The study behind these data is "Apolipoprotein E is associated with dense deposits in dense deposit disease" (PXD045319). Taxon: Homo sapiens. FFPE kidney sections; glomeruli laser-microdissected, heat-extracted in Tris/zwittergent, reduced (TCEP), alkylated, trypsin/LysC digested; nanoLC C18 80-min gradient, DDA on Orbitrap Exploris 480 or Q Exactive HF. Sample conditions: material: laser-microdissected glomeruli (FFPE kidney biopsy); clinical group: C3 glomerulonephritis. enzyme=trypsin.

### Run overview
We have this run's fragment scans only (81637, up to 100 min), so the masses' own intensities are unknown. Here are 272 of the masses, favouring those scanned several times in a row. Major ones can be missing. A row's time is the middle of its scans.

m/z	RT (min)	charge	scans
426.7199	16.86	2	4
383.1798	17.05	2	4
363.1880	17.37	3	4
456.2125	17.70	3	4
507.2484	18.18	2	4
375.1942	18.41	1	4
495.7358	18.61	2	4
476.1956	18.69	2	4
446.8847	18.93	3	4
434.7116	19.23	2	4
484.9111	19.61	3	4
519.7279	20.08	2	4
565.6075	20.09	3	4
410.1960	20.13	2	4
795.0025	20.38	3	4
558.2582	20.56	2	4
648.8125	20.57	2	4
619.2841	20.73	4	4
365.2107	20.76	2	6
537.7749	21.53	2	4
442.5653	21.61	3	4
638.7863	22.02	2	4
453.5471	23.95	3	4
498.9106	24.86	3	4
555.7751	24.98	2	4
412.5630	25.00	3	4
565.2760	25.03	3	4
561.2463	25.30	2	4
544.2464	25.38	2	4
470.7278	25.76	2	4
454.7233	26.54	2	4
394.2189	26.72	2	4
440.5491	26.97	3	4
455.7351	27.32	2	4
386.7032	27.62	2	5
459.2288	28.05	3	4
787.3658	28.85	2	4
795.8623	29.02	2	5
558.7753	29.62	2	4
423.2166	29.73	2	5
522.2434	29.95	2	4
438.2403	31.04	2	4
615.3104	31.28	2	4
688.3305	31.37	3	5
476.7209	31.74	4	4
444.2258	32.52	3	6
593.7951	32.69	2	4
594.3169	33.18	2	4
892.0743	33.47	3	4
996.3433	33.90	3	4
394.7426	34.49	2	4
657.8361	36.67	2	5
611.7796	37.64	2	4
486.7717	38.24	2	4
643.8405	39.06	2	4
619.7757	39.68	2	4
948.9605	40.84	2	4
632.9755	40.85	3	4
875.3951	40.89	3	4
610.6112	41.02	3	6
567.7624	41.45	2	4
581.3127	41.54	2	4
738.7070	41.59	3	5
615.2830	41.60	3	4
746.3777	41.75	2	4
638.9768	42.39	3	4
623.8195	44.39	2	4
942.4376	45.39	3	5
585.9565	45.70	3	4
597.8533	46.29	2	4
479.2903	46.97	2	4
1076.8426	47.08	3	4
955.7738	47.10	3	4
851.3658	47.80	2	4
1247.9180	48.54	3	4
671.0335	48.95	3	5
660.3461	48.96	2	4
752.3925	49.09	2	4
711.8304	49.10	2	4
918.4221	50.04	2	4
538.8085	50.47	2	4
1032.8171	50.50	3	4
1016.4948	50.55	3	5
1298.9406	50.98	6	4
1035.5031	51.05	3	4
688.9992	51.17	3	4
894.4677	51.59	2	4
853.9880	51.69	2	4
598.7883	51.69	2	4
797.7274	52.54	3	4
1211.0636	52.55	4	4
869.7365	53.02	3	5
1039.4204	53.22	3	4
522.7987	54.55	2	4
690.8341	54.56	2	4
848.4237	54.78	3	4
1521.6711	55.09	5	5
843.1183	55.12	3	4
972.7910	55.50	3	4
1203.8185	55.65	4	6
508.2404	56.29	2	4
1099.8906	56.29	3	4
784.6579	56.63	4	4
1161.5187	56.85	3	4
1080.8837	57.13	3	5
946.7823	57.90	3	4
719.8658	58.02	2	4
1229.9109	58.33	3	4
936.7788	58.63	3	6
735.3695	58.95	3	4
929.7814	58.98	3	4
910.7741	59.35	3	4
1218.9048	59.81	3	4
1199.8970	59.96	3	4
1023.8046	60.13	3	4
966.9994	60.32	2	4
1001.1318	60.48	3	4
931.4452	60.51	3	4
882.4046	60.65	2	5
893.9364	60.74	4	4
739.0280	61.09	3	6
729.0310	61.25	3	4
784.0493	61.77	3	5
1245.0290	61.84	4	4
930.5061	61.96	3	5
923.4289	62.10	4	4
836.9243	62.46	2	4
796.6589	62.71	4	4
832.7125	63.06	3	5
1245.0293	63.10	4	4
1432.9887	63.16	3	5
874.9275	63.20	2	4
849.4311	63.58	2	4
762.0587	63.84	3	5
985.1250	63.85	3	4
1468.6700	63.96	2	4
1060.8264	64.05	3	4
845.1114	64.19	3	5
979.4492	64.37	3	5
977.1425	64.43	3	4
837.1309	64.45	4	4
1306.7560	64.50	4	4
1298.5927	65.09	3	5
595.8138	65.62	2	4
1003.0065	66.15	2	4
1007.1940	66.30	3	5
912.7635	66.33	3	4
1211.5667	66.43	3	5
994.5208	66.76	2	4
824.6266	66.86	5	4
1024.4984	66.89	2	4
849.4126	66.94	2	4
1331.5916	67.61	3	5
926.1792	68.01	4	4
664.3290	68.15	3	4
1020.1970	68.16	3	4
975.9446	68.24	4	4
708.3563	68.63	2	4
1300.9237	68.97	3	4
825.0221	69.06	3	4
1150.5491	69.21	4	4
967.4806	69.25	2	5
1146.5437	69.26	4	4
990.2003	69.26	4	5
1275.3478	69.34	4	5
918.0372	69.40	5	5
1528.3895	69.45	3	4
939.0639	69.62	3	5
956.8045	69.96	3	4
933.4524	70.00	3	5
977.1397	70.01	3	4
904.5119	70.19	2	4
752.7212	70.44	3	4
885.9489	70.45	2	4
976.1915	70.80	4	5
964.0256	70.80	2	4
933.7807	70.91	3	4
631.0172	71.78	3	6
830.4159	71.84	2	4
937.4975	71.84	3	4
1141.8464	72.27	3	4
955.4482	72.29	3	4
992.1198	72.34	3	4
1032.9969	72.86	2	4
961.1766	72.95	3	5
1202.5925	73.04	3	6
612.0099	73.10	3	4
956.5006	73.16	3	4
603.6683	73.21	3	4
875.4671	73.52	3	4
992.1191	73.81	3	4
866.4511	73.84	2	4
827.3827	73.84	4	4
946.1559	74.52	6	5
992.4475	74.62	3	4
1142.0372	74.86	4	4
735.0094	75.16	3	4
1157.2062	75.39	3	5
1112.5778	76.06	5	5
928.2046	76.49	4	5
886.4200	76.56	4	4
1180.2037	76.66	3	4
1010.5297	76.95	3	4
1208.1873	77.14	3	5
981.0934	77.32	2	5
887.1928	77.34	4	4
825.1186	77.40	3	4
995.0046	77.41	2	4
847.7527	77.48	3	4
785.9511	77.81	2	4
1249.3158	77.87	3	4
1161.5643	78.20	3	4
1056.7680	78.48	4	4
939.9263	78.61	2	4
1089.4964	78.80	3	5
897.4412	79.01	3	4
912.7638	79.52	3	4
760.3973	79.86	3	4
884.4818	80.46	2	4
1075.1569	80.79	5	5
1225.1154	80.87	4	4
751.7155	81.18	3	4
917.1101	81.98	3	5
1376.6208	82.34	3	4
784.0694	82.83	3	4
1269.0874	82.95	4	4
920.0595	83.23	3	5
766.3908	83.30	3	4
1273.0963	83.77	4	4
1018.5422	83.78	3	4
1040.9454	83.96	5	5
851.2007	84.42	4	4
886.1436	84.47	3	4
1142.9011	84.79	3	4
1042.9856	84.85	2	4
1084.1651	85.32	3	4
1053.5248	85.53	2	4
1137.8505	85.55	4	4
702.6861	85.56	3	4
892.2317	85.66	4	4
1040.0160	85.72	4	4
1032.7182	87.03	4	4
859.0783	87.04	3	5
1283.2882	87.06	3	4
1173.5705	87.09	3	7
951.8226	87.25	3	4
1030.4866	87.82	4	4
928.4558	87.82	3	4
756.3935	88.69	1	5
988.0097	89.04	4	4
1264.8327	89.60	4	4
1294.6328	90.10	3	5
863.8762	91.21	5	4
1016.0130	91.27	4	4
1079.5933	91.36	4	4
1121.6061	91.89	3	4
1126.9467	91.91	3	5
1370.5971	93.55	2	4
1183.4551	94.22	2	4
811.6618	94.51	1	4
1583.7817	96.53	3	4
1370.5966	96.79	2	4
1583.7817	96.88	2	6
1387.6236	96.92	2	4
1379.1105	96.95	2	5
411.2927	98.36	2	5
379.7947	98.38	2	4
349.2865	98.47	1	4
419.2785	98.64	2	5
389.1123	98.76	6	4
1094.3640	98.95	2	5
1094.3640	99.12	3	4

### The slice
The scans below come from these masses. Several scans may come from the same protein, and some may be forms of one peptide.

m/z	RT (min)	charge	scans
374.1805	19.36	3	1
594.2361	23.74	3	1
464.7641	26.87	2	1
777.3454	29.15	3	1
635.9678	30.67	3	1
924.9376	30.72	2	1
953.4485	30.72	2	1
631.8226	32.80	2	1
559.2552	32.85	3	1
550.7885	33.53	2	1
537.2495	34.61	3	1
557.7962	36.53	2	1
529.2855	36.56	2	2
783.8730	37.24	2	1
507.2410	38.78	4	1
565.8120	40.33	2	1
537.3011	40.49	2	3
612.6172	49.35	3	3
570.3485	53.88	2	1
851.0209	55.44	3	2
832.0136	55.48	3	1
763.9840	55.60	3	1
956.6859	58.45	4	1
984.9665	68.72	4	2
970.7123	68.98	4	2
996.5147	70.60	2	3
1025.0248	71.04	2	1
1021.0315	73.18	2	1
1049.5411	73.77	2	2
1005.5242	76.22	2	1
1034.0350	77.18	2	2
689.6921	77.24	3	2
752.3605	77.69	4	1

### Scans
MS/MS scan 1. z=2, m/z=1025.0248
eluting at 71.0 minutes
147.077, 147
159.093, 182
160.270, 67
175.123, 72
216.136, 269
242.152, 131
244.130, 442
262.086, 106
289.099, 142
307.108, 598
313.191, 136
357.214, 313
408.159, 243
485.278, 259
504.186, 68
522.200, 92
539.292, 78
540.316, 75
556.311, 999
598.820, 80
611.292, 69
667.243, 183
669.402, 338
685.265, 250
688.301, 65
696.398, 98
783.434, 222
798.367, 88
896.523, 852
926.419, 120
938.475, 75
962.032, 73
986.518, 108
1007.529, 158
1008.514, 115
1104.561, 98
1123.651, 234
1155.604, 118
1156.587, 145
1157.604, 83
Top hit: (+57.02)-SVLQAINLQVQIYNTC(+57.02)Q 75%; alternatively another sequence or form 25%
Source protein: Laminin subunit beta-2 (LAMB2, P55268), if the peptide is right
Assigned peaks:
147.077: y1
216.136: a2
242.152: internal LQ
244.130: b2
262.086: internal TC(+57.02)
289.099: y2-H2O
307.108: y2
313.191: internal LQA
357.214: b3
408.159: y3
485.278: b4
504.186: y4-H2O
522.200: y4
539.292: b5-NH3
556.311: b5
669.402: b6
685.265: y5
783.434: b7
896.523: b8
926.419: y7
1123.651: b10

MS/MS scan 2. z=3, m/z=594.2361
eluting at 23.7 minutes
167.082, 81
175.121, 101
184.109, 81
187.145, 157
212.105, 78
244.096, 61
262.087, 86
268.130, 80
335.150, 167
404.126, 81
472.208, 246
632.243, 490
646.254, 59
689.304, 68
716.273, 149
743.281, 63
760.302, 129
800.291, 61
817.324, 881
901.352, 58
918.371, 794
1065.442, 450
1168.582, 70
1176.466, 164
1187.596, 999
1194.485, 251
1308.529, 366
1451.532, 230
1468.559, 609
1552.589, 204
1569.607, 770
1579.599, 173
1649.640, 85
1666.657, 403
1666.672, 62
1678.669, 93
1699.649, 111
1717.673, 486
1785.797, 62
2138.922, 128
Top hit: (+57.02)-GPTC(+57.02)NEFTGQC(+57.02)HC(+57.02)R 90%
Source protein: Laminin subunit beta-2 (LAMB2, P55268)
Assigned peaks:
175.121: y1
184.109: a2
212.105: b2
244.096: internal NE
262.087: internal TC(+57.02)
335.150: y2
404.126: internal C(+57.02)NE
472.208: y3
632.243: y4
646.254: y10-NH3 2+
716.273: b6
743.281: y5-NH3
760.302: y5
800.291: y6-NH3
817.324: y6
901.352: y7-NH3
918.371: y7
1065.442: y8
1176.466: y9-H2O
1194.485: y9
1308.529: y10
1451.532: y11-NH3
1468.559: y11
1552.589: y12-NH3
1569.607: y12
1649.640: y13-NH3
1666.657: y13

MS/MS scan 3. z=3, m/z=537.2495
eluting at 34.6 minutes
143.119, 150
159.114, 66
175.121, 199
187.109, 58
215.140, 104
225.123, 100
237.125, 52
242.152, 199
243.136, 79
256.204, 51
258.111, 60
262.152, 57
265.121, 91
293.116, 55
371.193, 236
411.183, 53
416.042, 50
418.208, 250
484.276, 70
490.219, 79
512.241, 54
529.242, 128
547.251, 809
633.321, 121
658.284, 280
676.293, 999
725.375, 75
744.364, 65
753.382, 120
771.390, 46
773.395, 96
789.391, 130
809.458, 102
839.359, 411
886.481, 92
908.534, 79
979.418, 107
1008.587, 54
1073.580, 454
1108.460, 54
Top hit: LQELEGTYEENER 99%
Source protein: Laminin subunit beta-2 (LAMB2, P55268)
Assigned peaks:
175.121: y1
215.140: internal EL-CO
225.123: b2-NH3
242.152: b2
243.136: internal EL
258.111: internal QE
265.121: y4-H2O 2+
293.116: internal YE
371.193: b3
411.183: y6-H2O 2+
418.208: y3
484.276: b4
490.219: y8-H2O 2+
529.242: y4-H2O
547.251: y4
658.284: y5-H2O
676.293: y5
753.382: b7-H2O
771.390: b7
839.359: y6
979.418: y8-H2O
1108.460: y9-H2O

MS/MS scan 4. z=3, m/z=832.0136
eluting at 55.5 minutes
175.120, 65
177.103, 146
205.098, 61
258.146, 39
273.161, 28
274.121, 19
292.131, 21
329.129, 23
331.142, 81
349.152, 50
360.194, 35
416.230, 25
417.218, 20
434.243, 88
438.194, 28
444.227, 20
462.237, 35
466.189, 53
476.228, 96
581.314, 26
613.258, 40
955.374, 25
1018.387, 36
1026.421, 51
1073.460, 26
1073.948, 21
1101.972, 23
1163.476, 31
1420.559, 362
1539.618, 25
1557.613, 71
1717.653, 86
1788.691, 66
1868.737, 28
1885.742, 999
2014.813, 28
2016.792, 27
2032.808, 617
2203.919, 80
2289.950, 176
Top hit: GFSGIFPAC(+57.02)HPC(+57.02)HAC(+57.02)FGDWDR 99%
Source protein: Laminin subunit beta-2 (LAMB2, P55268)
Assigned peaks:
175.120: y1
177.103: a2
205.098: b2
258.146: internal SGI
274.121: b3-H2O
292.131: b3
329.129: internal PAC(+57.02)
331.142: b4-H2O
349.152: b4
434.243: a5
444.227: b5-H2O
462.237: b5
466.189: internal PAC(+57.02)H
476.228: y3
955.374: y7
1026.421: y8
1073.460: y17 2+
1101.972: y18 2+
1163.476: y9
1420.559: y11
1539.618: y12-H2O
1557.613: y12
1717.653: y13
1788.691: y14
1885.742: y15
2014.813: y16-H2O
2032.808: y16
2289.950: y19

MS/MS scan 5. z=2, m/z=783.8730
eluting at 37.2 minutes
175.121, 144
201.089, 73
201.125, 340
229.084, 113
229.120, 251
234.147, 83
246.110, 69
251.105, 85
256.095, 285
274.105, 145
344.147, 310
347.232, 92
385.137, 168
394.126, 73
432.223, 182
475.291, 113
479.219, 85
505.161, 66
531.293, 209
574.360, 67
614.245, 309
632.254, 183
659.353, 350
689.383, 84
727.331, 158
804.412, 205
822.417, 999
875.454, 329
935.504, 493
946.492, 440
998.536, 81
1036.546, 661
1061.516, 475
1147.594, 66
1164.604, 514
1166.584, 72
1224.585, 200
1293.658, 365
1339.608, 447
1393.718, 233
Top hit: (+57.02)-DTEQTLYQVQER 65%; alternatively D(+57.02)TEQTLYQVQER 5%; alternatively another sequence or form 30%
The fragments leave the site open.
Source protein: Laminin subunit beta-2 (LAMB2, P55268), if the peptide is right
Assigned peaks under the best match:
175.121: y1
246.110: a2
256.095: b2-H2O
274.105: b2
385.137: b3-H2O
432.223: y3
531.293: y4
614.245: b5-H2O
632.254: b5
659.353: y5
727.331: b6-H2O
804.412: y6-H2O
822.417: y6
935.504: y7
1036.546: y8
1147.594: y9-NH3
1164.604: y9
1293.658: y10

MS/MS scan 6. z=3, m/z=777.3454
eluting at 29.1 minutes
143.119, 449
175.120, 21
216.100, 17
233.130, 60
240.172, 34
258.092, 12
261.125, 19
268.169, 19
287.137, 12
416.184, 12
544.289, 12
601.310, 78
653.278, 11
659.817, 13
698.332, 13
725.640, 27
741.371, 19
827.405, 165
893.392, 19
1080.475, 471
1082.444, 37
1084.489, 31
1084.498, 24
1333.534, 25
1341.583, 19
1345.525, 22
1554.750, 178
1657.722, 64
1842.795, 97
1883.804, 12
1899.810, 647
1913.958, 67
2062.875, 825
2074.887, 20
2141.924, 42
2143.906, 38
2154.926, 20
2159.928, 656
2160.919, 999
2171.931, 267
Top hit: (+57.02)-LPYGGQC(+57.02)RPC(+57.02)PC(+57.02)PEGPGSQR 90%
Source protein: Laminin subunit beta-2 (LAMB2, P55268)
Assigned peaks:
143.119: a1
175.120: y1
216.100: internal SQ
233.130: internal PY-CO
240.172: a2
258.092: internal PC(+57.02)
261.125: internal PY
268.169: b2
544.289: y5
601.310: y6
827.405: y8
893.392: y15 2+
1080.475: y19 2+
1084.489: y10
1341.583: y12
1657.722: y14
1842.795: y16
1883.804: b16
1899.810: y17
2062.875: y18
2141.924: y19-H2O
2159.928: y19
2160.919: y19 isotope

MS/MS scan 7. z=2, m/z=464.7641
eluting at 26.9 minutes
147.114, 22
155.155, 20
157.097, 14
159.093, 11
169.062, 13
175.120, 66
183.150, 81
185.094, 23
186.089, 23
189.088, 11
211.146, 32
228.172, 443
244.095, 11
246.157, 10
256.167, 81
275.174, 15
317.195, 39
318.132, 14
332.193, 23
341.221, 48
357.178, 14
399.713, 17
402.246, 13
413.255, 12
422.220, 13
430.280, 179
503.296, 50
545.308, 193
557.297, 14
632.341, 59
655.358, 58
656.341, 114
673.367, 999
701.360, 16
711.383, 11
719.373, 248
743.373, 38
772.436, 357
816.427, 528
Top hit: (+57.02)-VVQDLAAR 85%; alternatively another sequence or form 15%
Source protein: Laminin subunit beta-2 (LAMB2, P55268)
Assigned peaks:
157.097: b1
175.120: y1
228.172: a2
244.095: internal QD
246.157: y2
256.167: b2
317.195: y3
357.178: internal QDL
413.255: y4-NH3
430.280: y4
545.308: y5
655.358: y6-H2O
656.341: y6-NH3
673.367: y6
772.436: y7

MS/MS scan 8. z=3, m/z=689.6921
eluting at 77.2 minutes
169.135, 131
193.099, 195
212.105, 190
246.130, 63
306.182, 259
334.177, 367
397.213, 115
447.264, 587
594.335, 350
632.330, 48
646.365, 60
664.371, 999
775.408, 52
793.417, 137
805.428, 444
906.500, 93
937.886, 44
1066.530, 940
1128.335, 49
Top hit: (+57.02)-YLIFPNPVC(+57.02)LEPGISYK 75%; alternatively another sequence or form 25%
Source protein: Laminin subunit beta-2 (LAMB2, P55268), if the peptide is right
Assigned peaks:
193.099: a1
212.105: internal PN
306.182: a2
334.177: b2
397.213: y3
447.264: b3
594.335: b4
646.365: y6-H2O
664.371: y6
775.408: y7-H2O
793.417: y7
805.428: b6
906.500: y8
1066.530: y9

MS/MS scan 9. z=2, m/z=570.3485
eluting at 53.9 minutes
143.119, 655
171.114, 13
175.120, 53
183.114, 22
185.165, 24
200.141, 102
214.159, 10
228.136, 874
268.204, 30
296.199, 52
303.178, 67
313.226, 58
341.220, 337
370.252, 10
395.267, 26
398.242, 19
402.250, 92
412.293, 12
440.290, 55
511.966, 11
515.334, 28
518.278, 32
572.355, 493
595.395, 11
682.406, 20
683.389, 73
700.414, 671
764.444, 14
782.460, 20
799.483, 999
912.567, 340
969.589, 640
Top hit: (+57.02)-LGIVQGIVGAR 85%; alternatively another sequence or form 15%
Source protein: Laminin subunit beta-2 (LAMB2, P55268)
Assigned peaks:
143.119: a1
171.114: b1
175.120: y1
200.141: a2
228.136: b2
303.178: y3
313.226: a3
341.220: b3
398.242: internal GIVQ
402.250: y4
412.293: a4
440.290: b4
515.334: y5
572.355: y6
683.389: y7-NH3
700.414: y7
782.460: y8-NH3
799.483: y8
912.567: y9
969.589: y10

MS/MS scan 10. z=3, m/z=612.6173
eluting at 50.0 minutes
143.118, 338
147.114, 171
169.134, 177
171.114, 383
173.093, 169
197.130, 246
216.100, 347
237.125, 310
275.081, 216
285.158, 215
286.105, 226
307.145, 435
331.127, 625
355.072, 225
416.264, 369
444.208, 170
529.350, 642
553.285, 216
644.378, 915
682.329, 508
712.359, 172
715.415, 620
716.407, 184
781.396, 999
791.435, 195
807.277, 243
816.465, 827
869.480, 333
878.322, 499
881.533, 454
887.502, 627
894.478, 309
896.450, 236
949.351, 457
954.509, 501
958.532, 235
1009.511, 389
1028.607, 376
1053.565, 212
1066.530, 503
Top hit: C(+57.02)GGLSC(+57.02)N(+0.98)GAAATADLALGR 95%
Source protein: Laminin subunit beta-2 (LAMB2, P55268)
Assigned peaks:
143.118: internal GL-CO
171.114: internal GL
173.093: internal AT
275.081: b3
416.264: y4
529.350: y5
644.378: y6
715.415: y7
781.396: y16 2+
807.277: b8
816.465: y8
869.480: y9-H2O
878.322: b9
887.502: y9
949.351: b10
958.532: y10

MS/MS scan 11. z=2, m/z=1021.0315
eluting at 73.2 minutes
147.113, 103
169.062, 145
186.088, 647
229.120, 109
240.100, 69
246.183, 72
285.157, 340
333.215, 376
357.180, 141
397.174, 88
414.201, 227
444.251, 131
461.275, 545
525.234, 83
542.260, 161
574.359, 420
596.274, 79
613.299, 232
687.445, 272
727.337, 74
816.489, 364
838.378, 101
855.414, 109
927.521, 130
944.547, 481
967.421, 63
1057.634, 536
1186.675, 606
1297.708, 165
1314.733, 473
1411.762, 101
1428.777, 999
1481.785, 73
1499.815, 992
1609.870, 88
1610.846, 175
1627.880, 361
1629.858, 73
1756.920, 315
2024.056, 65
Top hit: GQVEQANQELQELIQSVK 99%
Source protein: Laminin subunit beta-2 (LAMB2, P55268)
Assigned peaks:
147.113: y1
169.062: b2-NH3
186.088: b2
229.120: internal VE
246.183: y2
285.157: b3
333.215: y3
357.180: internal QVE
397.174: b4-NH3
414.201: b4
444.251: y4-NH3
461.275: y4
525.234: b5-NH3
542.260: b5
574.359: y5
596.274: b6-NH3
613.299: b6
687.445: y6
727.337: b7
816.489: y7
838.378: b8-NH3
927.521: y8-NH3
944.547: y8
967.421: b9-NH3
1057.634: y9
1186.675: y10
1297.708: y11-NH3
1314.733: y11
1411.762: y12-NH3
1428.777: y12
1499.815: y13
1609.870: y14-H2O
1610.846: y14-NH3
1627.880: y14
1756.920: y15

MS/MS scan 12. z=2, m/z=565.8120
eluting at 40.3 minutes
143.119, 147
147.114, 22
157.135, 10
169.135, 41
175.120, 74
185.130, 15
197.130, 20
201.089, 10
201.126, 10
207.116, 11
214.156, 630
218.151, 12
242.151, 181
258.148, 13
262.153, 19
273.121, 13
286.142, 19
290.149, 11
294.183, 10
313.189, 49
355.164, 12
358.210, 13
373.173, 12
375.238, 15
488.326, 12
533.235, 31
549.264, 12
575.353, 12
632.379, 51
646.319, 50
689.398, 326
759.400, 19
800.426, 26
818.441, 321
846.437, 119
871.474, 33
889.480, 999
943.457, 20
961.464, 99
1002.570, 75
Top hit: (+57.02)-ALAEGGSILSR 85%; alternatively another sequence or form 15%
Source protein: Laminin subunit beta-2 (LAMB2, P55268)
Assigned peaks:
157.135: internal LA-CO
175.120: y1
185.130: internal LA
201.089: internal AE
201.126: internal SI
214.156: a2
242.151: b2
258.148: internal GSI
262.153: y2
313.189: b3
358.210: y3-NH3
375.238: y3
488.326: y4
575.353: y5
632.379: y6
689.398: y7
800.426: y8-H2O
818.441: y8
871.474: y9-H2O
889.480: y9
1002.570: y10

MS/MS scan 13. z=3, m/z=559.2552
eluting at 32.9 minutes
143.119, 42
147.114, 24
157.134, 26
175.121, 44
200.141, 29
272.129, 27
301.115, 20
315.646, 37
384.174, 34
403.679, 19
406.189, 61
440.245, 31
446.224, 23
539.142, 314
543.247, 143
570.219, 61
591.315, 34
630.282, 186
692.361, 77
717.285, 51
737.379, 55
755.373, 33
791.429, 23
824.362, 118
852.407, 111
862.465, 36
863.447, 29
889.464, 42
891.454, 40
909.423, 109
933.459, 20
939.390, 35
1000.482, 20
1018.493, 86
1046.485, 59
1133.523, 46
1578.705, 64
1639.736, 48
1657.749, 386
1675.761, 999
Top hit: PWRPAEDGHSHAC(+57.02)R 99%
Source protein: Laminin subunit beta-2 (LAMB2, P55268)
Assigned peaks:
175.121: y1
272.129: y4 2+
315.646: y5 2+
384.174: y6 2+
403.679: y7-H2O 2+
406.189: y3
440.245: b3
543.247: y4
591.315: b5-NH3
630.282: y5
737.379: b6
824.362: y7
852.407: b7
909.423: b8
939.390: y8
1018.493: a9
1046.485: b9
1133.523: b10
1578.705: y13
1675.761: p

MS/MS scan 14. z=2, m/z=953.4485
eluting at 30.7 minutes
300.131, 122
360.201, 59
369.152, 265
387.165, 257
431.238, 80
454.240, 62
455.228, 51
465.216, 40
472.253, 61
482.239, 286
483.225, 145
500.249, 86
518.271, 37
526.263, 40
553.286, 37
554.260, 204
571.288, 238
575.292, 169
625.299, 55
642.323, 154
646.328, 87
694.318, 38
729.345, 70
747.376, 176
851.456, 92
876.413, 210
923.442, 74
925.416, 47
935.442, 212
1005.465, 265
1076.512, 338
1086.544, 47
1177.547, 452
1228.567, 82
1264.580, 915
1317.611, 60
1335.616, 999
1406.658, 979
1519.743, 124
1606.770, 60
Top hit: (+57.02)-AGNSLAASTAEETAGSAQGR 70%; alternatively another sequence or form 30%
Source protein: Laminin subunit beta-2 (LAMB2, P55268), if the peptide is right
Assigned peaks:
300.131: b3
360.201: y3
369.152: b4-H2O
387.165: b4
431.238: y4
472.253: a5
482.239: b5-H2O
483.225: b5-NH3
500.249: b5
518.271: y5
554.260: b6-NH3
571.288: b6
575.292: y6
625.299: b7-NH3
642.323: b7
646.328: y7
747.376: y8
876.413: y9
1005.465: y10
1076.512: y11
1177.547: y12
1264.580: y13
1317.611: y14-H2O
1335.616: y14
1406.658: y15
1519.743: y16
1606.770: y17

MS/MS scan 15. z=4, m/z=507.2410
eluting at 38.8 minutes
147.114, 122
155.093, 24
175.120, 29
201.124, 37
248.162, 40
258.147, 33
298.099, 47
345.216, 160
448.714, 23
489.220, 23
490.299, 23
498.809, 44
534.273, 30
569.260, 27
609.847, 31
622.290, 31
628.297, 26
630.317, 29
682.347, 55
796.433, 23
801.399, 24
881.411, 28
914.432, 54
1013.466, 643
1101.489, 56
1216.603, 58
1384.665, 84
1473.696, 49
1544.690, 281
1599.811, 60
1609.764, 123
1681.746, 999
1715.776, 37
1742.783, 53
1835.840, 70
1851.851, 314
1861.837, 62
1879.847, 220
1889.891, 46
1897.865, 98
Top hit: HC(+57.02)ELC(+57.02)RPFFYRDPTK 90%
Source protein: Laminin subunit beta-2 (LAMB2, P55268)
Assigned peaks:
147.114: y1
248.162: y2
298.099: b2
345.216: y3
1599.811: y12
1681.746: b12
1851.851: a14
1861.837: b14-H2O
1879.847: b14

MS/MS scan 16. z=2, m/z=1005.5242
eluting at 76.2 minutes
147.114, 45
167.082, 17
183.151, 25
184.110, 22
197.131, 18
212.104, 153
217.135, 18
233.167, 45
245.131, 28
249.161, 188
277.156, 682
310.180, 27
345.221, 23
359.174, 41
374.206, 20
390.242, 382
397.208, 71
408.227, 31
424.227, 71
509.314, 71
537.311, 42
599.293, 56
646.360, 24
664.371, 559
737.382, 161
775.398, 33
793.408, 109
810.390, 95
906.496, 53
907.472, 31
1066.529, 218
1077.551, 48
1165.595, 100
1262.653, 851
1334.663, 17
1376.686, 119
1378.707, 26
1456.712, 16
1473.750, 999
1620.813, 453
Top hit: YLIFPNPVC(+57.02)LEPGISYK 99%
Source protein: Laminin subunit beta-2 (LAMB2, P55268)
Assigned peaks:
147.114: y1
184.110: internal PN-CO
197.131: internal PV
212.104: internal PN
217.135: internal FP-CO
245.131: internal FP
249.161: a2
277.156: b2
310.180: y2
359.174: internal FPN
390.242: b3
397.208: y3
408.227: internal PNPV
509.314: a4
537.311: b4
599.293: internal PVC(+57.02)LE
646.360: y6-H2O
664.371: y6
737.382: y13 2+
775.398: y7-H2O
793.408: y7
906.496: y8
1066.529: y9
1165.595: y10
1262.653: y11
1376.686: y12
1456.712: y13-NH3
1473.750: y13
1620.813: y14

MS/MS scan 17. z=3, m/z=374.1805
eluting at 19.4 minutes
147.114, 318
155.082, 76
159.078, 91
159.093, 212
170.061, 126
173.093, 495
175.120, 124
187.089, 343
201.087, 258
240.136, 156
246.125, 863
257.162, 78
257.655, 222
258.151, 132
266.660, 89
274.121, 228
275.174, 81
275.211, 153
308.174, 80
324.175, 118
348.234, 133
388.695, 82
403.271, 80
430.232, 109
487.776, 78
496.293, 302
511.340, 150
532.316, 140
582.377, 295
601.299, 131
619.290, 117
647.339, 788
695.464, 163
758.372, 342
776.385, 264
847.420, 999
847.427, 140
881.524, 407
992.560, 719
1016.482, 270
Top hit: SWAEDEKQK 99%
Source protein: Laminin subunit beta-2 (LAMB2, P55268)
Assigned peaks:
147.114: y1
159.093: imm. W
173.093: internal AE-CO
201.087: internal AE
246.125: a2
257.162: y2-H2O
257.655: y4-H2O 2+
258.151: y2-NH3
266.660: y4 2+
274.121: b2
275.174: y2
324.175: y5 2+
388.695: y6 2+
403.271: y3
532.316: y4
647.339: y5
758.372: y6-H2O
776.385: y6
847.420: y7
1016.482: y8-NH3
Looks chimeric with: LQGEIAHVKK [z=3] - y2 275.211, y4 511.340, y5 582.377, y6 695.464, y8 881.524

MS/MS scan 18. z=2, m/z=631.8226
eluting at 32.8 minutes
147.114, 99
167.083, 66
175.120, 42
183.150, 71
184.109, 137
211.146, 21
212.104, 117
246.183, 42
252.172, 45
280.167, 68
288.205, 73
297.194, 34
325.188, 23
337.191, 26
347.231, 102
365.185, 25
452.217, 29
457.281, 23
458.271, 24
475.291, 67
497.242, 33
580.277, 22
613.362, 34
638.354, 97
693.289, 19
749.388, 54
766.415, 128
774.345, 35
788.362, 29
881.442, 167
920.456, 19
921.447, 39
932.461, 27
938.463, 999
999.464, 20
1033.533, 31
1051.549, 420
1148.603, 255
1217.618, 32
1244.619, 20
Top hit: (+57.02)-GPLGDQYQTVK 80%; alternatively another sequence or form 20%
Source protein: Laminin subunit beta-2 (LAMB2, P55268), if the peptide is right
Assigned peaks:
147.114: y1
183.150: internal PL-CO
184.109: a2
211.146: internal PL
212.104: b2
246.183: y2
297.194: a3
325.188: b3
347.231: y3
457.281: y4-H2O
475.291: y4
497.242: b5
638.354: y5
749.388: y6-NH3
766.415: y6
788.362: b7
881.442: y7
920.456: y8-H2O
938.463: y8
999.464: b9-H2O
1033.533: y9-H2O
1051.549: y9
1148.603: y10

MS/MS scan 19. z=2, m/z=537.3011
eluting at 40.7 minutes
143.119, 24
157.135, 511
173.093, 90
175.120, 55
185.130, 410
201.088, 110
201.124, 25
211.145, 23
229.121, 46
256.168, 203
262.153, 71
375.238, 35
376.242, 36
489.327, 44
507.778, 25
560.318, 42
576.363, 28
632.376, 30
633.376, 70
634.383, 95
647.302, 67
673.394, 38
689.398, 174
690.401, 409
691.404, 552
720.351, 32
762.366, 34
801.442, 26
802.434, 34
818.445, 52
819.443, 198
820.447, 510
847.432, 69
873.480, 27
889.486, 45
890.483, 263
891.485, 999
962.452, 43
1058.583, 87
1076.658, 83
Relative to scan 12, this peptide measures about 57.02 Da lighter. Recurring here: that scan's y1, y2, y3, y6, y7, y8 and y9. Shifted by that mass: scan 12's b2 to 185.130, b3 to 256.168.
Top hit: ALAEGGSILSR 99%
Source protein: Laminin subunit beta-2 (LAMB2, P55268)
Assigned peaks:
157.135: a2
175.120: y1
185.130: b2
256.168: b3
262.153: y2
375.238: y3
632.376: y6
689.398: y7
818.445: y8
889.486: y9

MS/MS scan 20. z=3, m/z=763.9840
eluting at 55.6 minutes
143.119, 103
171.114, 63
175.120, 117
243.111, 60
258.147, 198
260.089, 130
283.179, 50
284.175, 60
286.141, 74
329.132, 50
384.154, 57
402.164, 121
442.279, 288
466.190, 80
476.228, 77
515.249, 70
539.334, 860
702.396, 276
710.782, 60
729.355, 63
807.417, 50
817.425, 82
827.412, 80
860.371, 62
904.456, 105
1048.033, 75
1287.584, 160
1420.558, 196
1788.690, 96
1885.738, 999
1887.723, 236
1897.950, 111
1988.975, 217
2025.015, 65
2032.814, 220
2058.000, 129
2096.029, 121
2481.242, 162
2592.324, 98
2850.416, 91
Against scan 4, this peptide measures about 204.09 Da lighter. Shared peaks include that scan's y1, y3, y11, y14, y15 and y16. Shifted by that mass: scan 4's b5 to 258.147 (b3 here).
Top hit: SGIFPAC(+57.02)HPC(+57.02)HAC(+57.02)FGDWDR 90%
Source protein: Laminin subunit beta-2 (LAMB2, P55268)
Assigned peaks:
175.120: y1
258.147: b3
329.132: internal PAC(+57.02)
466.190: internal PAC(+57.02)H
476.228: y3
710.782: y11 2+
1420.558: y11
1788.690: y14
1885.738: y15
2032.814: y16

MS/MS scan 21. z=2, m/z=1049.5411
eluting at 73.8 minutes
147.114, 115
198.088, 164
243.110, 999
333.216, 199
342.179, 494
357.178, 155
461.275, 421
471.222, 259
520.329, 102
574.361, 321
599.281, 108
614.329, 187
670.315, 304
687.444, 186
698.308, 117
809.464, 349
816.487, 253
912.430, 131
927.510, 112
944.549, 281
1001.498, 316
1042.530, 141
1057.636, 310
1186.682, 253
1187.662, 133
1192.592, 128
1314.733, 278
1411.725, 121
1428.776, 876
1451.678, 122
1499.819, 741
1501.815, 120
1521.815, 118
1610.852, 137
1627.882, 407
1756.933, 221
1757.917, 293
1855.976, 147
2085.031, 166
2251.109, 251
Relative to scan 11, this peptide measures about 57.02 Da heavier. Shared peaks include that scan's y8, y9, y10, y11, y12, y13, y14 and y15. Shifted by that mass: that scan's b2 to 243.110, b3 to 342.179, b4 to 471.222, b5 to 599.281, b6 to 670.315.
Top hit: (+57.02)-GQVEQANQELQELIQSVK 70%; alternatively another sequence or form 30%
Source protein: Laminin subunit beta-2 (LAMB2, P55268), if the peptide is right
Assigned peaks:
147.114: y1
243.110: b2
333.216: y3
342.179: b3
357.178: internal QVE
461.275: y4
471.222: b4
574.361: y5
599.281: b5
670.315: b6
687.444: y6
816.487: y7
912.430: b8
927.510: y8-NH3
944.549: y8
1057.636: y9
1186.682: y10
1314.733: y11
1428.776: y12
1499.819: y13
1610.852: y14-NH3
1627.882: y14
1756.933: y15
1855.976: y16

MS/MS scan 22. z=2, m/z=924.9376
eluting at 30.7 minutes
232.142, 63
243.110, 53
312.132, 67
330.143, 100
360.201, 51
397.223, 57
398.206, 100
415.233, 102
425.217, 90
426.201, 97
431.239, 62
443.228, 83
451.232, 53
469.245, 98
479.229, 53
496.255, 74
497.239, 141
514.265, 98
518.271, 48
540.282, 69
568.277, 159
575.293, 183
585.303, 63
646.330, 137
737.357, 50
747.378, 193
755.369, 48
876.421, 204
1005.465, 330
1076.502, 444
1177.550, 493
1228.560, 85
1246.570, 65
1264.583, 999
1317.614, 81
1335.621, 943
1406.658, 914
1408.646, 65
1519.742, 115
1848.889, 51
Top hit: AGNSLAASTAEETAGSAQGR 99%
Source protein: Laminin subunit beta-2 (LAMB2, P55268)
Assigned peaks:
232.142: y2
243.110: b3
312.132: b4-H2O
330.143: b4
360.201: y3
415.233: a5
425.217: b5-H2O
426.201: b5-NH3
431.239: y4
443.228: b5
496.255: b6-H2O
497.239: b6-NH3
514.265: b6
518.271: y5
568.277: b7-NH3
575.293: y6
585.303: b7
646.330: y7
747.378: y8
755.369: b9-H2O
876.421: y9
1005.465: y10
1076.502: y11
1177.550: y12
1246.570: y13-H2O
1264.583: y13
1317.614: y14-H2O
1335.621: y14
1406.658: y15
1519.742: y16
1848.889: p

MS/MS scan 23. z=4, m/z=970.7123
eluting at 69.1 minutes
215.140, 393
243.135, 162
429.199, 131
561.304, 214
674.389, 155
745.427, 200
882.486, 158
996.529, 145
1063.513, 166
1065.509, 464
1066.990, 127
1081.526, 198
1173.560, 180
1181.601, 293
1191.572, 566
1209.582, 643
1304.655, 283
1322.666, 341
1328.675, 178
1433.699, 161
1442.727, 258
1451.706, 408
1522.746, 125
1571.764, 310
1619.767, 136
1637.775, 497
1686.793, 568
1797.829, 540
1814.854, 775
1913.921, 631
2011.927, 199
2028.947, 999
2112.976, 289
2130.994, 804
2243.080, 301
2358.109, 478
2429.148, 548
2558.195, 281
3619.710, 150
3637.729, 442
Top hit: EIGEATEHLTQLEADLTDVQDENFNANHALSGLER 99%
Source protein: Laminin subunit beta-2 (LAMB2, P55268)
Assigned peaks:
215.140: a2
243.135: b2
429.199: b4
561.304: y5
674.389: y6
745.427: y7
882.486: y8
996.529: y9
1063.513: b10-H2O
1065.509: y19 2+
1081.526: b10
1181.601: y11
1191.572: b11-H2O
1209.582: b11
1304.655: b12-H2O
1322.666: b12
1328.675: y12
1433.699: b13-H2O
1442.727: y13
1451.706: b13
1522.746: b14
1571.764: y14
1619.767: b15-H2O
1637.775: b15
1686.793: y15
1797.829: y16-NH3
1814.854: y16
1913.921: y17
2011.927: y18-NH3
2028.947: y18
2112.976: y19-NH3
2243.080: y20
2358.109: y21
2429.148: y22
2558.195: y23
3619.710: y33-H2O
3637.729: y33

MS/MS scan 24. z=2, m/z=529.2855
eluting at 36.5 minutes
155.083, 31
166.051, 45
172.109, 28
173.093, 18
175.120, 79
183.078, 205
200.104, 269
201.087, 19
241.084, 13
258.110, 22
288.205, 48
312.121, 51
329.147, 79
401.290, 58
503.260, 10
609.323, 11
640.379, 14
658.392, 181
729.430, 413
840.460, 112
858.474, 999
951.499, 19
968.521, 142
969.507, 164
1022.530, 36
Top hit: AQEAEQLLR 99%
Source protein: Laminin subunit beta-2 (LAMB2, P55268)
Assigned peaks:
172.109: a2
173.093: internal EA-CO
175.120: y1
183.078: b2-NH3
200.104: b2
201.087: internal EA
258.110: internal QE
288.205: y2
312.121: b3-NH3
329.147: b3
401.290: y3
640.379: y5-H2O
658.392: y5
729.430: y6
840.460: y7-H2O
858.474: y7
968.521: y8-H2O
969.507: y8-NH3

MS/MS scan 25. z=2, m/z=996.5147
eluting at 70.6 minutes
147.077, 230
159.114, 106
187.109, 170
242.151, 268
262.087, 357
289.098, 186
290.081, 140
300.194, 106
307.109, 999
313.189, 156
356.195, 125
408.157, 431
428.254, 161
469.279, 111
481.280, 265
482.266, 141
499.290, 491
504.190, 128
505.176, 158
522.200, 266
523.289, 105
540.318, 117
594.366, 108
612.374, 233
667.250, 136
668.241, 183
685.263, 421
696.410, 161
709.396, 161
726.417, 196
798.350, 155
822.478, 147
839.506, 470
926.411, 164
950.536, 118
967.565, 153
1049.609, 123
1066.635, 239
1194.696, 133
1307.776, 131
Top hit: SVLQAINLQVQIYNTC(+57.02)Q 99%
Source protein: Laminin subunit beta-2 (LAMB2, P55268)
Assigned peaks:
147.077: y1
159.114: a2
187.109: b2
242.151: internal LQ
262.087: internal TC(+57.02)
289.098: y2-H2O
290.081: y2-NH3
300.194: b3
307.109: y2
313.189: internal LQA
356.195: internal NLQ
408.157: y3
428.254: b4
469.279: internal INLQ
481.280: b5-H2O
482.266: b5-NH3
499.290: b5
504.190: y4-H2O
505.176: y4-NH3
522.200: y4
594.366: b6-H2O
612.374: b6
667.250: y5-H2O
668.241: y5-NH3
685.263: y5
709.396: b7-NH3
726.417: b7
798.350: y6
822.478: b8-NH3
839.506: b8
926.411: y7
950.536: b9-NH3
967.565: b9
1049.609: b10-NH3
1066.635: b10
1194.696: b11
1307.776: b12

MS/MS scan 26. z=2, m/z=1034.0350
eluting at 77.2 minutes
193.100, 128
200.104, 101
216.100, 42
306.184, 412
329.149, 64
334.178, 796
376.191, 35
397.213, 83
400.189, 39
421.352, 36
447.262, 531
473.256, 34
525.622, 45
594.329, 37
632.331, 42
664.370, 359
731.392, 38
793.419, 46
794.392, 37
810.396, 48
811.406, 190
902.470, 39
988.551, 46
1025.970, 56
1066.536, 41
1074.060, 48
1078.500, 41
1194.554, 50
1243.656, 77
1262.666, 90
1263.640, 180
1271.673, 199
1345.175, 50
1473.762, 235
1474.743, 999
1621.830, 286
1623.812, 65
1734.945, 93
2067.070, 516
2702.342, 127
Compared with scan 16, the neutral mass is about 57.02 Da heavier. Recurring here: that scan's y3, y6, y7, y9, y11 and y13. Shifted by that mass: that scan's b2 to 334.178, b3 to 447.262, b4 to 594.329.
Top hit: (+57.02)-YLIFPNPVC(+57.02)LEPGISYK 75%; alternatively another sequence or form 25%
Source protein: Laminin subunit beta-2 (LAMB2, P55268), if the peptide is right
Assigned peaks:
193.100: a1
306.184: a2
334.178: b2
397.213: y3
447.262: b3
594.329: b4
664.370: y6
793.419: y7
902.470: b7
1066.536: y9
1262.666: y11
1473.762: y13
2067.070: p

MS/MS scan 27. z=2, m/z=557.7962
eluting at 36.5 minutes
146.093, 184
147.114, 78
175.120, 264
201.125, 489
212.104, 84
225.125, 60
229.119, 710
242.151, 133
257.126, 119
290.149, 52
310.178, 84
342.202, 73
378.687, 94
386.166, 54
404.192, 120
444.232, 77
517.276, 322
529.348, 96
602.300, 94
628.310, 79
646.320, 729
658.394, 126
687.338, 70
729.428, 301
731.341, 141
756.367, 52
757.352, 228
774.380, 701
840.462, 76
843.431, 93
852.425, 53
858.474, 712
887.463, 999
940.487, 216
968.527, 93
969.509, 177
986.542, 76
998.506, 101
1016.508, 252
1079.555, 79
Relative to scan 24, this peptide measures about 57.02 Da heavier. Recurring here: that scan's y1, y5, y6 and y7. Moved by the same mass: that scan's b2 to 257.126, b3 to 386.166.
Top hit: (+57.02)-AQEAEQLLR 85%; alternatively another sequence or form 15%
Source protein: Laminin subunit beta-2 (LAMB2, P55268)
Assigned peaks:
175.120: y1
257.126: b2
386.166: b3
529.348: y4
658.394: y5
729.428: y6
840.462: y7-H2O
858.474: y7
940.487: b8
968.527: y8-H2O
969.509: y8-NH3
986.542: y8

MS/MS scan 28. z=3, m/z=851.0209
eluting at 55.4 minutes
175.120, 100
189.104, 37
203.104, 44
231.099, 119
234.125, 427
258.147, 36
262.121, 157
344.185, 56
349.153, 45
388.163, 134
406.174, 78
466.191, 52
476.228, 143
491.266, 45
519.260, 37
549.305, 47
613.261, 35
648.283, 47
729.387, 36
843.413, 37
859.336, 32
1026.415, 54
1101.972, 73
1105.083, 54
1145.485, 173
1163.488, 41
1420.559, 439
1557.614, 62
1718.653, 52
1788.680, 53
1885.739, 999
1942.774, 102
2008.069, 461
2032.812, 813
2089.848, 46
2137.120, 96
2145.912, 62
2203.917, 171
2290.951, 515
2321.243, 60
Compared with scan 4, the neutral mass is about 57.02 Da heavier. Shared peaks include scan 4's y8, y9, y11, y12, y14, y15, y16 and y18 2+. Shifted by that mass: that scan's b2 to 262.121, b3 to 349.153, b4 to 406.174, b5 to 519.260.
Top hit: (+57.02)-GFSGIFPAC(+57.02)HPC(+57.02)HAC(+57.02)FGDWDR 70%; alternatively another sequence or form 30%
Source protein: Laminin subunit beta-2 (LAMB2, P55268), if the peptide is right
Assigned peaks:
175.120: y1
234.125: a2
258.147: internal SGI
262.121: b2
349.153: b3
388.163: b4-H2O
406.174: b4
466.191: internal PAC(+57.02)H
476.228: y3
491.266: a5
519.260: b5
648.283: y5
859.336: y13 2+
1026.415: y8
1101.972: y18 2+
1145.485: y19 2+
1163.488: y9
1420.559: y11
1557.614: y12
1788.680: y14
1885.739: y15
1942.774: b17-H2O
2032.812: y16
2145.912: y17

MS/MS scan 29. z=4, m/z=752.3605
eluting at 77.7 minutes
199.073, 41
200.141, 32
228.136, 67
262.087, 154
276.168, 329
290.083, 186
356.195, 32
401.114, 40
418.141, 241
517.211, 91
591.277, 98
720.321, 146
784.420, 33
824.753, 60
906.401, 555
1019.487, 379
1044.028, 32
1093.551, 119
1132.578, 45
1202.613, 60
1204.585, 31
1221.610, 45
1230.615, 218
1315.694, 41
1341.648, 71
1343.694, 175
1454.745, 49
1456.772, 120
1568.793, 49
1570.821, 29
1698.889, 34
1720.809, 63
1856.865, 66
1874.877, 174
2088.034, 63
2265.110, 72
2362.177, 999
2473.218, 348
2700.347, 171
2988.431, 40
Top hit: C(+57.02)EQVQPGYFRPFLDHLIWEAEDTR 90%
Source protein: Laminin subunit beta-2 (LAMB2, P55268)
Assigned peaks:
200.141: internal QV-CO
228.136: internal QV
262.087: a2
276.168: y2
290.083: b2
356.195: internal QVQ
401.114: b3-NH3
418.141: b3
517.211: b4
591.277: y5
720.321: y6
906.401: y7
1019.487: y8
1132.578: y9
1856.865: b15-H2O
1874.877: b15
2265.110: y18
2362.177: y19
2473.218: y20-NH3
2700.347: y22-NH3

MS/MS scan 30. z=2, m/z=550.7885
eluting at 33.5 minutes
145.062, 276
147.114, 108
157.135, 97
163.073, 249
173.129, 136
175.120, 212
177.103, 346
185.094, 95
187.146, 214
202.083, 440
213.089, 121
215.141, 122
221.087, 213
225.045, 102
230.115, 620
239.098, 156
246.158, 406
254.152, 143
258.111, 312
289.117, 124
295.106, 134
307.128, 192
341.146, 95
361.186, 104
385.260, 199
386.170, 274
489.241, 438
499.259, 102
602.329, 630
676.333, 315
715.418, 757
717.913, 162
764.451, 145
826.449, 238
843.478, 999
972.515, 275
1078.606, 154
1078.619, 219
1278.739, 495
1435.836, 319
Top hit: (+57.02)-AEQLLQDAR 85%; alternatively another sequence or form 15%
Source protein: Laminin subunit beta-2 (LAMB2, P55268)
Assigned peaks:
175.120: y1
230.115: a2
246.158: y2
258.111: b2
361.186: y3
386.170: b3
489.241: y4
499.259: b4
602.329: y5
715.418: y6
826.449: y7-NH3
843.478: y7
972.515: y8

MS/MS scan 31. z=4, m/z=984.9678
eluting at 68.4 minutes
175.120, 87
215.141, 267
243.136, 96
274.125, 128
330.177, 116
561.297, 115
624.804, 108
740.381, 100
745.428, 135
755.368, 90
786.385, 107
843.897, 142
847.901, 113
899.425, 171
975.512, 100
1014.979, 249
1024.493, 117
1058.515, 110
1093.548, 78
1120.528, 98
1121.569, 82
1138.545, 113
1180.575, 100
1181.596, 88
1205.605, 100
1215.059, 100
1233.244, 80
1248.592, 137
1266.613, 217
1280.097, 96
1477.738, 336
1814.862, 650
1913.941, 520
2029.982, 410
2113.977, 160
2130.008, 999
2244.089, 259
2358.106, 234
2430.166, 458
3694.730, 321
Top hit: EIGEATEH(+57.02)LTQLEADLTDVQDENFNANHALSGLER 30%; alternatively another sequence or form 70%
Source protein: Laminin subunit beta-2 (LAMB2, P55268), if the peptide is right
Assigned peaks:
175.120: y1
215.141: a2
243.136: b2
561.297: y5
624.804: b11-H2O 2+
745.428: y7
786.385: y14 2+
843.897: y15 2+
847.901: b15 2+
899.425: y16-NH3 2+
1014.979: y18 2+
1120.528: b10-H2O
1138.545: b10
1181.596: y11
1215.059: y22 2+
1248.592: b11-H2O
1266.613: b11
1814.862: y16
1913.941: y17
2130.008: y19
2358.106: y21
3694.730: y33

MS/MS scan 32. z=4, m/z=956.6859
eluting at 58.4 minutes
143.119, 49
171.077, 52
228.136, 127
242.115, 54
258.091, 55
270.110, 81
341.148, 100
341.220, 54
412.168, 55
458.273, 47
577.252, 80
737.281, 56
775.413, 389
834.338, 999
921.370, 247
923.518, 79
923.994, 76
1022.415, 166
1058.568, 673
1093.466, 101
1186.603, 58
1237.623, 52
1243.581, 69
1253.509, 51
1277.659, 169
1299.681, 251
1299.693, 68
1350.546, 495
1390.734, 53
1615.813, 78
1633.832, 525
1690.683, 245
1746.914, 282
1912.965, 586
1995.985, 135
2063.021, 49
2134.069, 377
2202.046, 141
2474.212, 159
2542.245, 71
Top hit: LSAHTHTLSLTDINELVC(+57.02)GAPGDAPC(+57.02)ATSPC(+57.02)GGAGC(+57.02)R 90%
Source protein: Laminin subunit beta-2 (LAMB2, P55268)
Assigned peaks:
228.136: internal IN
258.091: internal PC(+57.02)
270.110: internal PGD
341.148: internal APGD
577.252: y6
737.281: y7
834.338: y8
921.370: y9
1022.415: y10
1093.466: y11
1237.623: b24 2+
1253.509: y12
1277.659: b12
1350.546: y13
1390.734: b13
1615.813: b15-H2O
1633.832: b15
1690.683: y17
1746.914: b16
2063.021: b19
2134.069: b20
2474.212: b24

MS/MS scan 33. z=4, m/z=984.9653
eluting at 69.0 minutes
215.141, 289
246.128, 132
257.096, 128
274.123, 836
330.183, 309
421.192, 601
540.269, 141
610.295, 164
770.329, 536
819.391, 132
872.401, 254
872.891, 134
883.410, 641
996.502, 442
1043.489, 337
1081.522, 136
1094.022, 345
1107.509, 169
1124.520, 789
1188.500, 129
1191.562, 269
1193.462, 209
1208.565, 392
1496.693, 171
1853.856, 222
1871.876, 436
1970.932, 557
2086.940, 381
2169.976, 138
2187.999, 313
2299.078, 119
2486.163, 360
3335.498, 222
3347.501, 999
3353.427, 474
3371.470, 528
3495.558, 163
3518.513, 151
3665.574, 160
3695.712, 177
Top hit: EIGEATEHLTQLEADLTDVQDENFNANH(+57.02)ALSGLER 25%; alternatively another sequence or form 75%
Source protein: Laminin subunit beta-2 (LAMB2, P55268), if the peptide is right
Assigned peaks:
215.141: a2
819.391: b15 2+
872.401: y15 2+
1043.489: y18 2+
1081.522: b10
1094.022: y19 2+
1191.562: b11-H2O
1853.856: y16-H2O
1871.876: y16
1970.932: y17
2169.976: y19-NH3
2486.163: y22

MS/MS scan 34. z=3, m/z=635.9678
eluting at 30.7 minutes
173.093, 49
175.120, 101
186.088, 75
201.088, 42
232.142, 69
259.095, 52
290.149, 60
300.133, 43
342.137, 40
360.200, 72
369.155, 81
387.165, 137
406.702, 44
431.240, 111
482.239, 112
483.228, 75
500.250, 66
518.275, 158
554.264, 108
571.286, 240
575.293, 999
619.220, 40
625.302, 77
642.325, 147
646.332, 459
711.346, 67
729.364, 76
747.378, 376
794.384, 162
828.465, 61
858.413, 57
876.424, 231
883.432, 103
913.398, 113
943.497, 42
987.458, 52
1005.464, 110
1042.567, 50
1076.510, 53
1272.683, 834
Relative to scan 22, the neutral mass is about 57.02 Da heavier. Recurring here: that scan's y4, y5, y6, y7, y8, y9, y10 and y11. Shifted by that mass: that scan's b3 to 300.133, b4 to 387.165, b5 to 500.250, b6 to 571.286, b7 to 642.325.
Top hit: (+57.02)-AGNSLAASTAEETAGSAQGR 70%; alternatively another sequence or form 30%
Source protein: Laminin subunit beta-2 (LAMB2, P55268), if the peptide is right
Assigned peaks:
173.093: internal TA
175.120: y1
186.088: b2
201.088: internal AE
232.142: y2
259.095: internal EE
300.133: b3
360.200: y3
369.155: b4-H2O
387.165: b4
431.240: y4
482.239: b5-H2O
483.228: b5-NH3
500.250: b5
518.275: y5
554.264: b6-NH3
571.286: b6
575.293: y6
625.302: b7-NH3
642.325: b7
646.332: y7
711.346: b8-H2O
729.364: b8
747.378: y8
858.413: y9-H2O
876.424: y9
883.432: b10-H2O
987.458: y10-H2O
1005.464: y10
1076.510: y11

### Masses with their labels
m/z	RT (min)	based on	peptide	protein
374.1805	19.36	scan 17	SWAEDEKQK	LAMB2
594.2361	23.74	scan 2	(+57.02)-GPTC(+57.02)NEFTGQC(+57.02)HC(+57.02)R	LAMB2
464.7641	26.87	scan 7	(+57.02)-VVQDLAAR	LAMB2
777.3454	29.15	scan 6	(+57.02)-LPYGGQC(+57.02)RPC(+57.02)PC(+57.02)PEGPGSQR	LAMB2
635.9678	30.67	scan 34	(+57.02)-AGNSLAASTAEETAGSAQGR (uncertain)	LAMB2, if the peptide is right
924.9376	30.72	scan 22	AGNSLAASTAEETAGSAQGR	LAMB2
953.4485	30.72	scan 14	(+57.02)-AGNSLAASTAEETAGSAQGR (uncertain)	LAMB2, if the peptide is right
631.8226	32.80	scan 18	(+57.02)-GPLGDQYQTVK (uncertain)	LAMB2, if the peptide is right
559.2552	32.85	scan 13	PWRPAEDGHSHAC(+57.02)R	LAMB2
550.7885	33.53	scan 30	(+57.02)-AEQLLQDAR	LAMB2
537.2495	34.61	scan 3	LQELEGTYEENER	LAMB2
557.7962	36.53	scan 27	(+57.02)-AQEAEQLLR	LAMB2
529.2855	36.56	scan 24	AQEAEQLLR	LAMB2
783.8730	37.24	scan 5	(+57.02)-DTEQTLYQVQER (uncertain)	LAMB2, if the peptide is right
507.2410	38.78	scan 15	HC(+57.02)ELC(+57.02)RPFFYRDPTK	LAMB2
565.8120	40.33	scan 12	(+57.02)-ALAEGGSILSR	LAMB2
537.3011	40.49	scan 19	ALAEGGSILSR	LAMB2
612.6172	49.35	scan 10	C(+57.02)GGLSC(+57.02)N(+0.98)GAAATADLALGR	LAMB2
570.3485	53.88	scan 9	(+57.02)-LGIVQGIVGAR	LAMB2
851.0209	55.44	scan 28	(+57.02)-GFSGIFPAC(+57.02)HPC(+57.02)HAC(+57.02)FGDWDR (uncertain)	LAMB2, if the peptide is right
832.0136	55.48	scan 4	GFSGIFPAC(+57.02)HPC(+57.02)HAC(+57.02)FGDWDR	LAMB2
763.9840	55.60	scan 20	SGIFPAC(+57.02)HPC(+57.02)HAC(+57.02)FGDWDR	LAMB2
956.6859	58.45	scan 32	LSAHTHTLSLTDINELVC(+57.02)GAPGDAPC(+57.02)ATSPC(+57.02)GGAGC(+57.02)R	LAMB2
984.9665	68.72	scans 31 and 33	EIGEATEH(+57.02)LTQLEADLTDVQDENFNANHALSGLER (only a guess)	LAMB2, if the peptide is right
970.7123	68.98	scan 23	EIGEATEHLTQLEADLTDVQDENFNANHALSGLER	LAMB2
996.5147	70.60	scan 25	SVLQAINLQVQIYNTC(+57.02)Q	LAMB2
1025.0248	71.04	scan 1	(+57.02)-SVLQAINLQVQIYNTC(+57.02)Q (uncertain)	LAMB2, if the peptide is right
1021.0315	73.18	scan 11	GQVEQANQELQELIQSVK	LAMB2
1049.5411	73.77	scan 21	(+57.02)-GQVEQANQELQELIQSVK (uncertain)	LAMB2, if the peptide is right
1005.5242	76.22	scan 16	YLIFPNPVC(+57.02)LEPGISYK	LAMB2
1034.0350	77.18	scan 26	(+57.02)-YLIFPNPVC(+57.02)LEPGISYK (uncertain)	LAMB2, if the peptide is right
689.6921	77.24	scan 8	(+57.02)-YLIFPNPVC(+57.02)LEPGISYK (uncertain)	LAMB2, if the peptide is right
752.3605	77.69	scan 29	C(+57.02)EQVQPGYFRPFLDHLIWEAEDTR	LAMB2

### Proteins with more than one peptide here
- Scans 2, 3, 4, 6, 7, 9, 10, 11, 12, 13, 15, 16, 17, 19, 20, 22, 23, 24, 25, 27, 29, 30 and 32: 21 peptides of Laminin subunit beta-2 (LAMB2, P55268). These scans cover residues 332-345, 385-399, 552-575, 674-690, 918-937, 1104-1117, 1179-1207, 1238-1248, 1268-1302, 1393-1429, 1437-1455, 1466-1476, 1503-1520, 1583-1591, 1595-1603, 1675-1703, 1752-1764 and 1782-1798 of its 1798 residues. Scans 1, 5, 8, 14, 18, 21, 26, 28, 31, 33 and 34 may belong here too.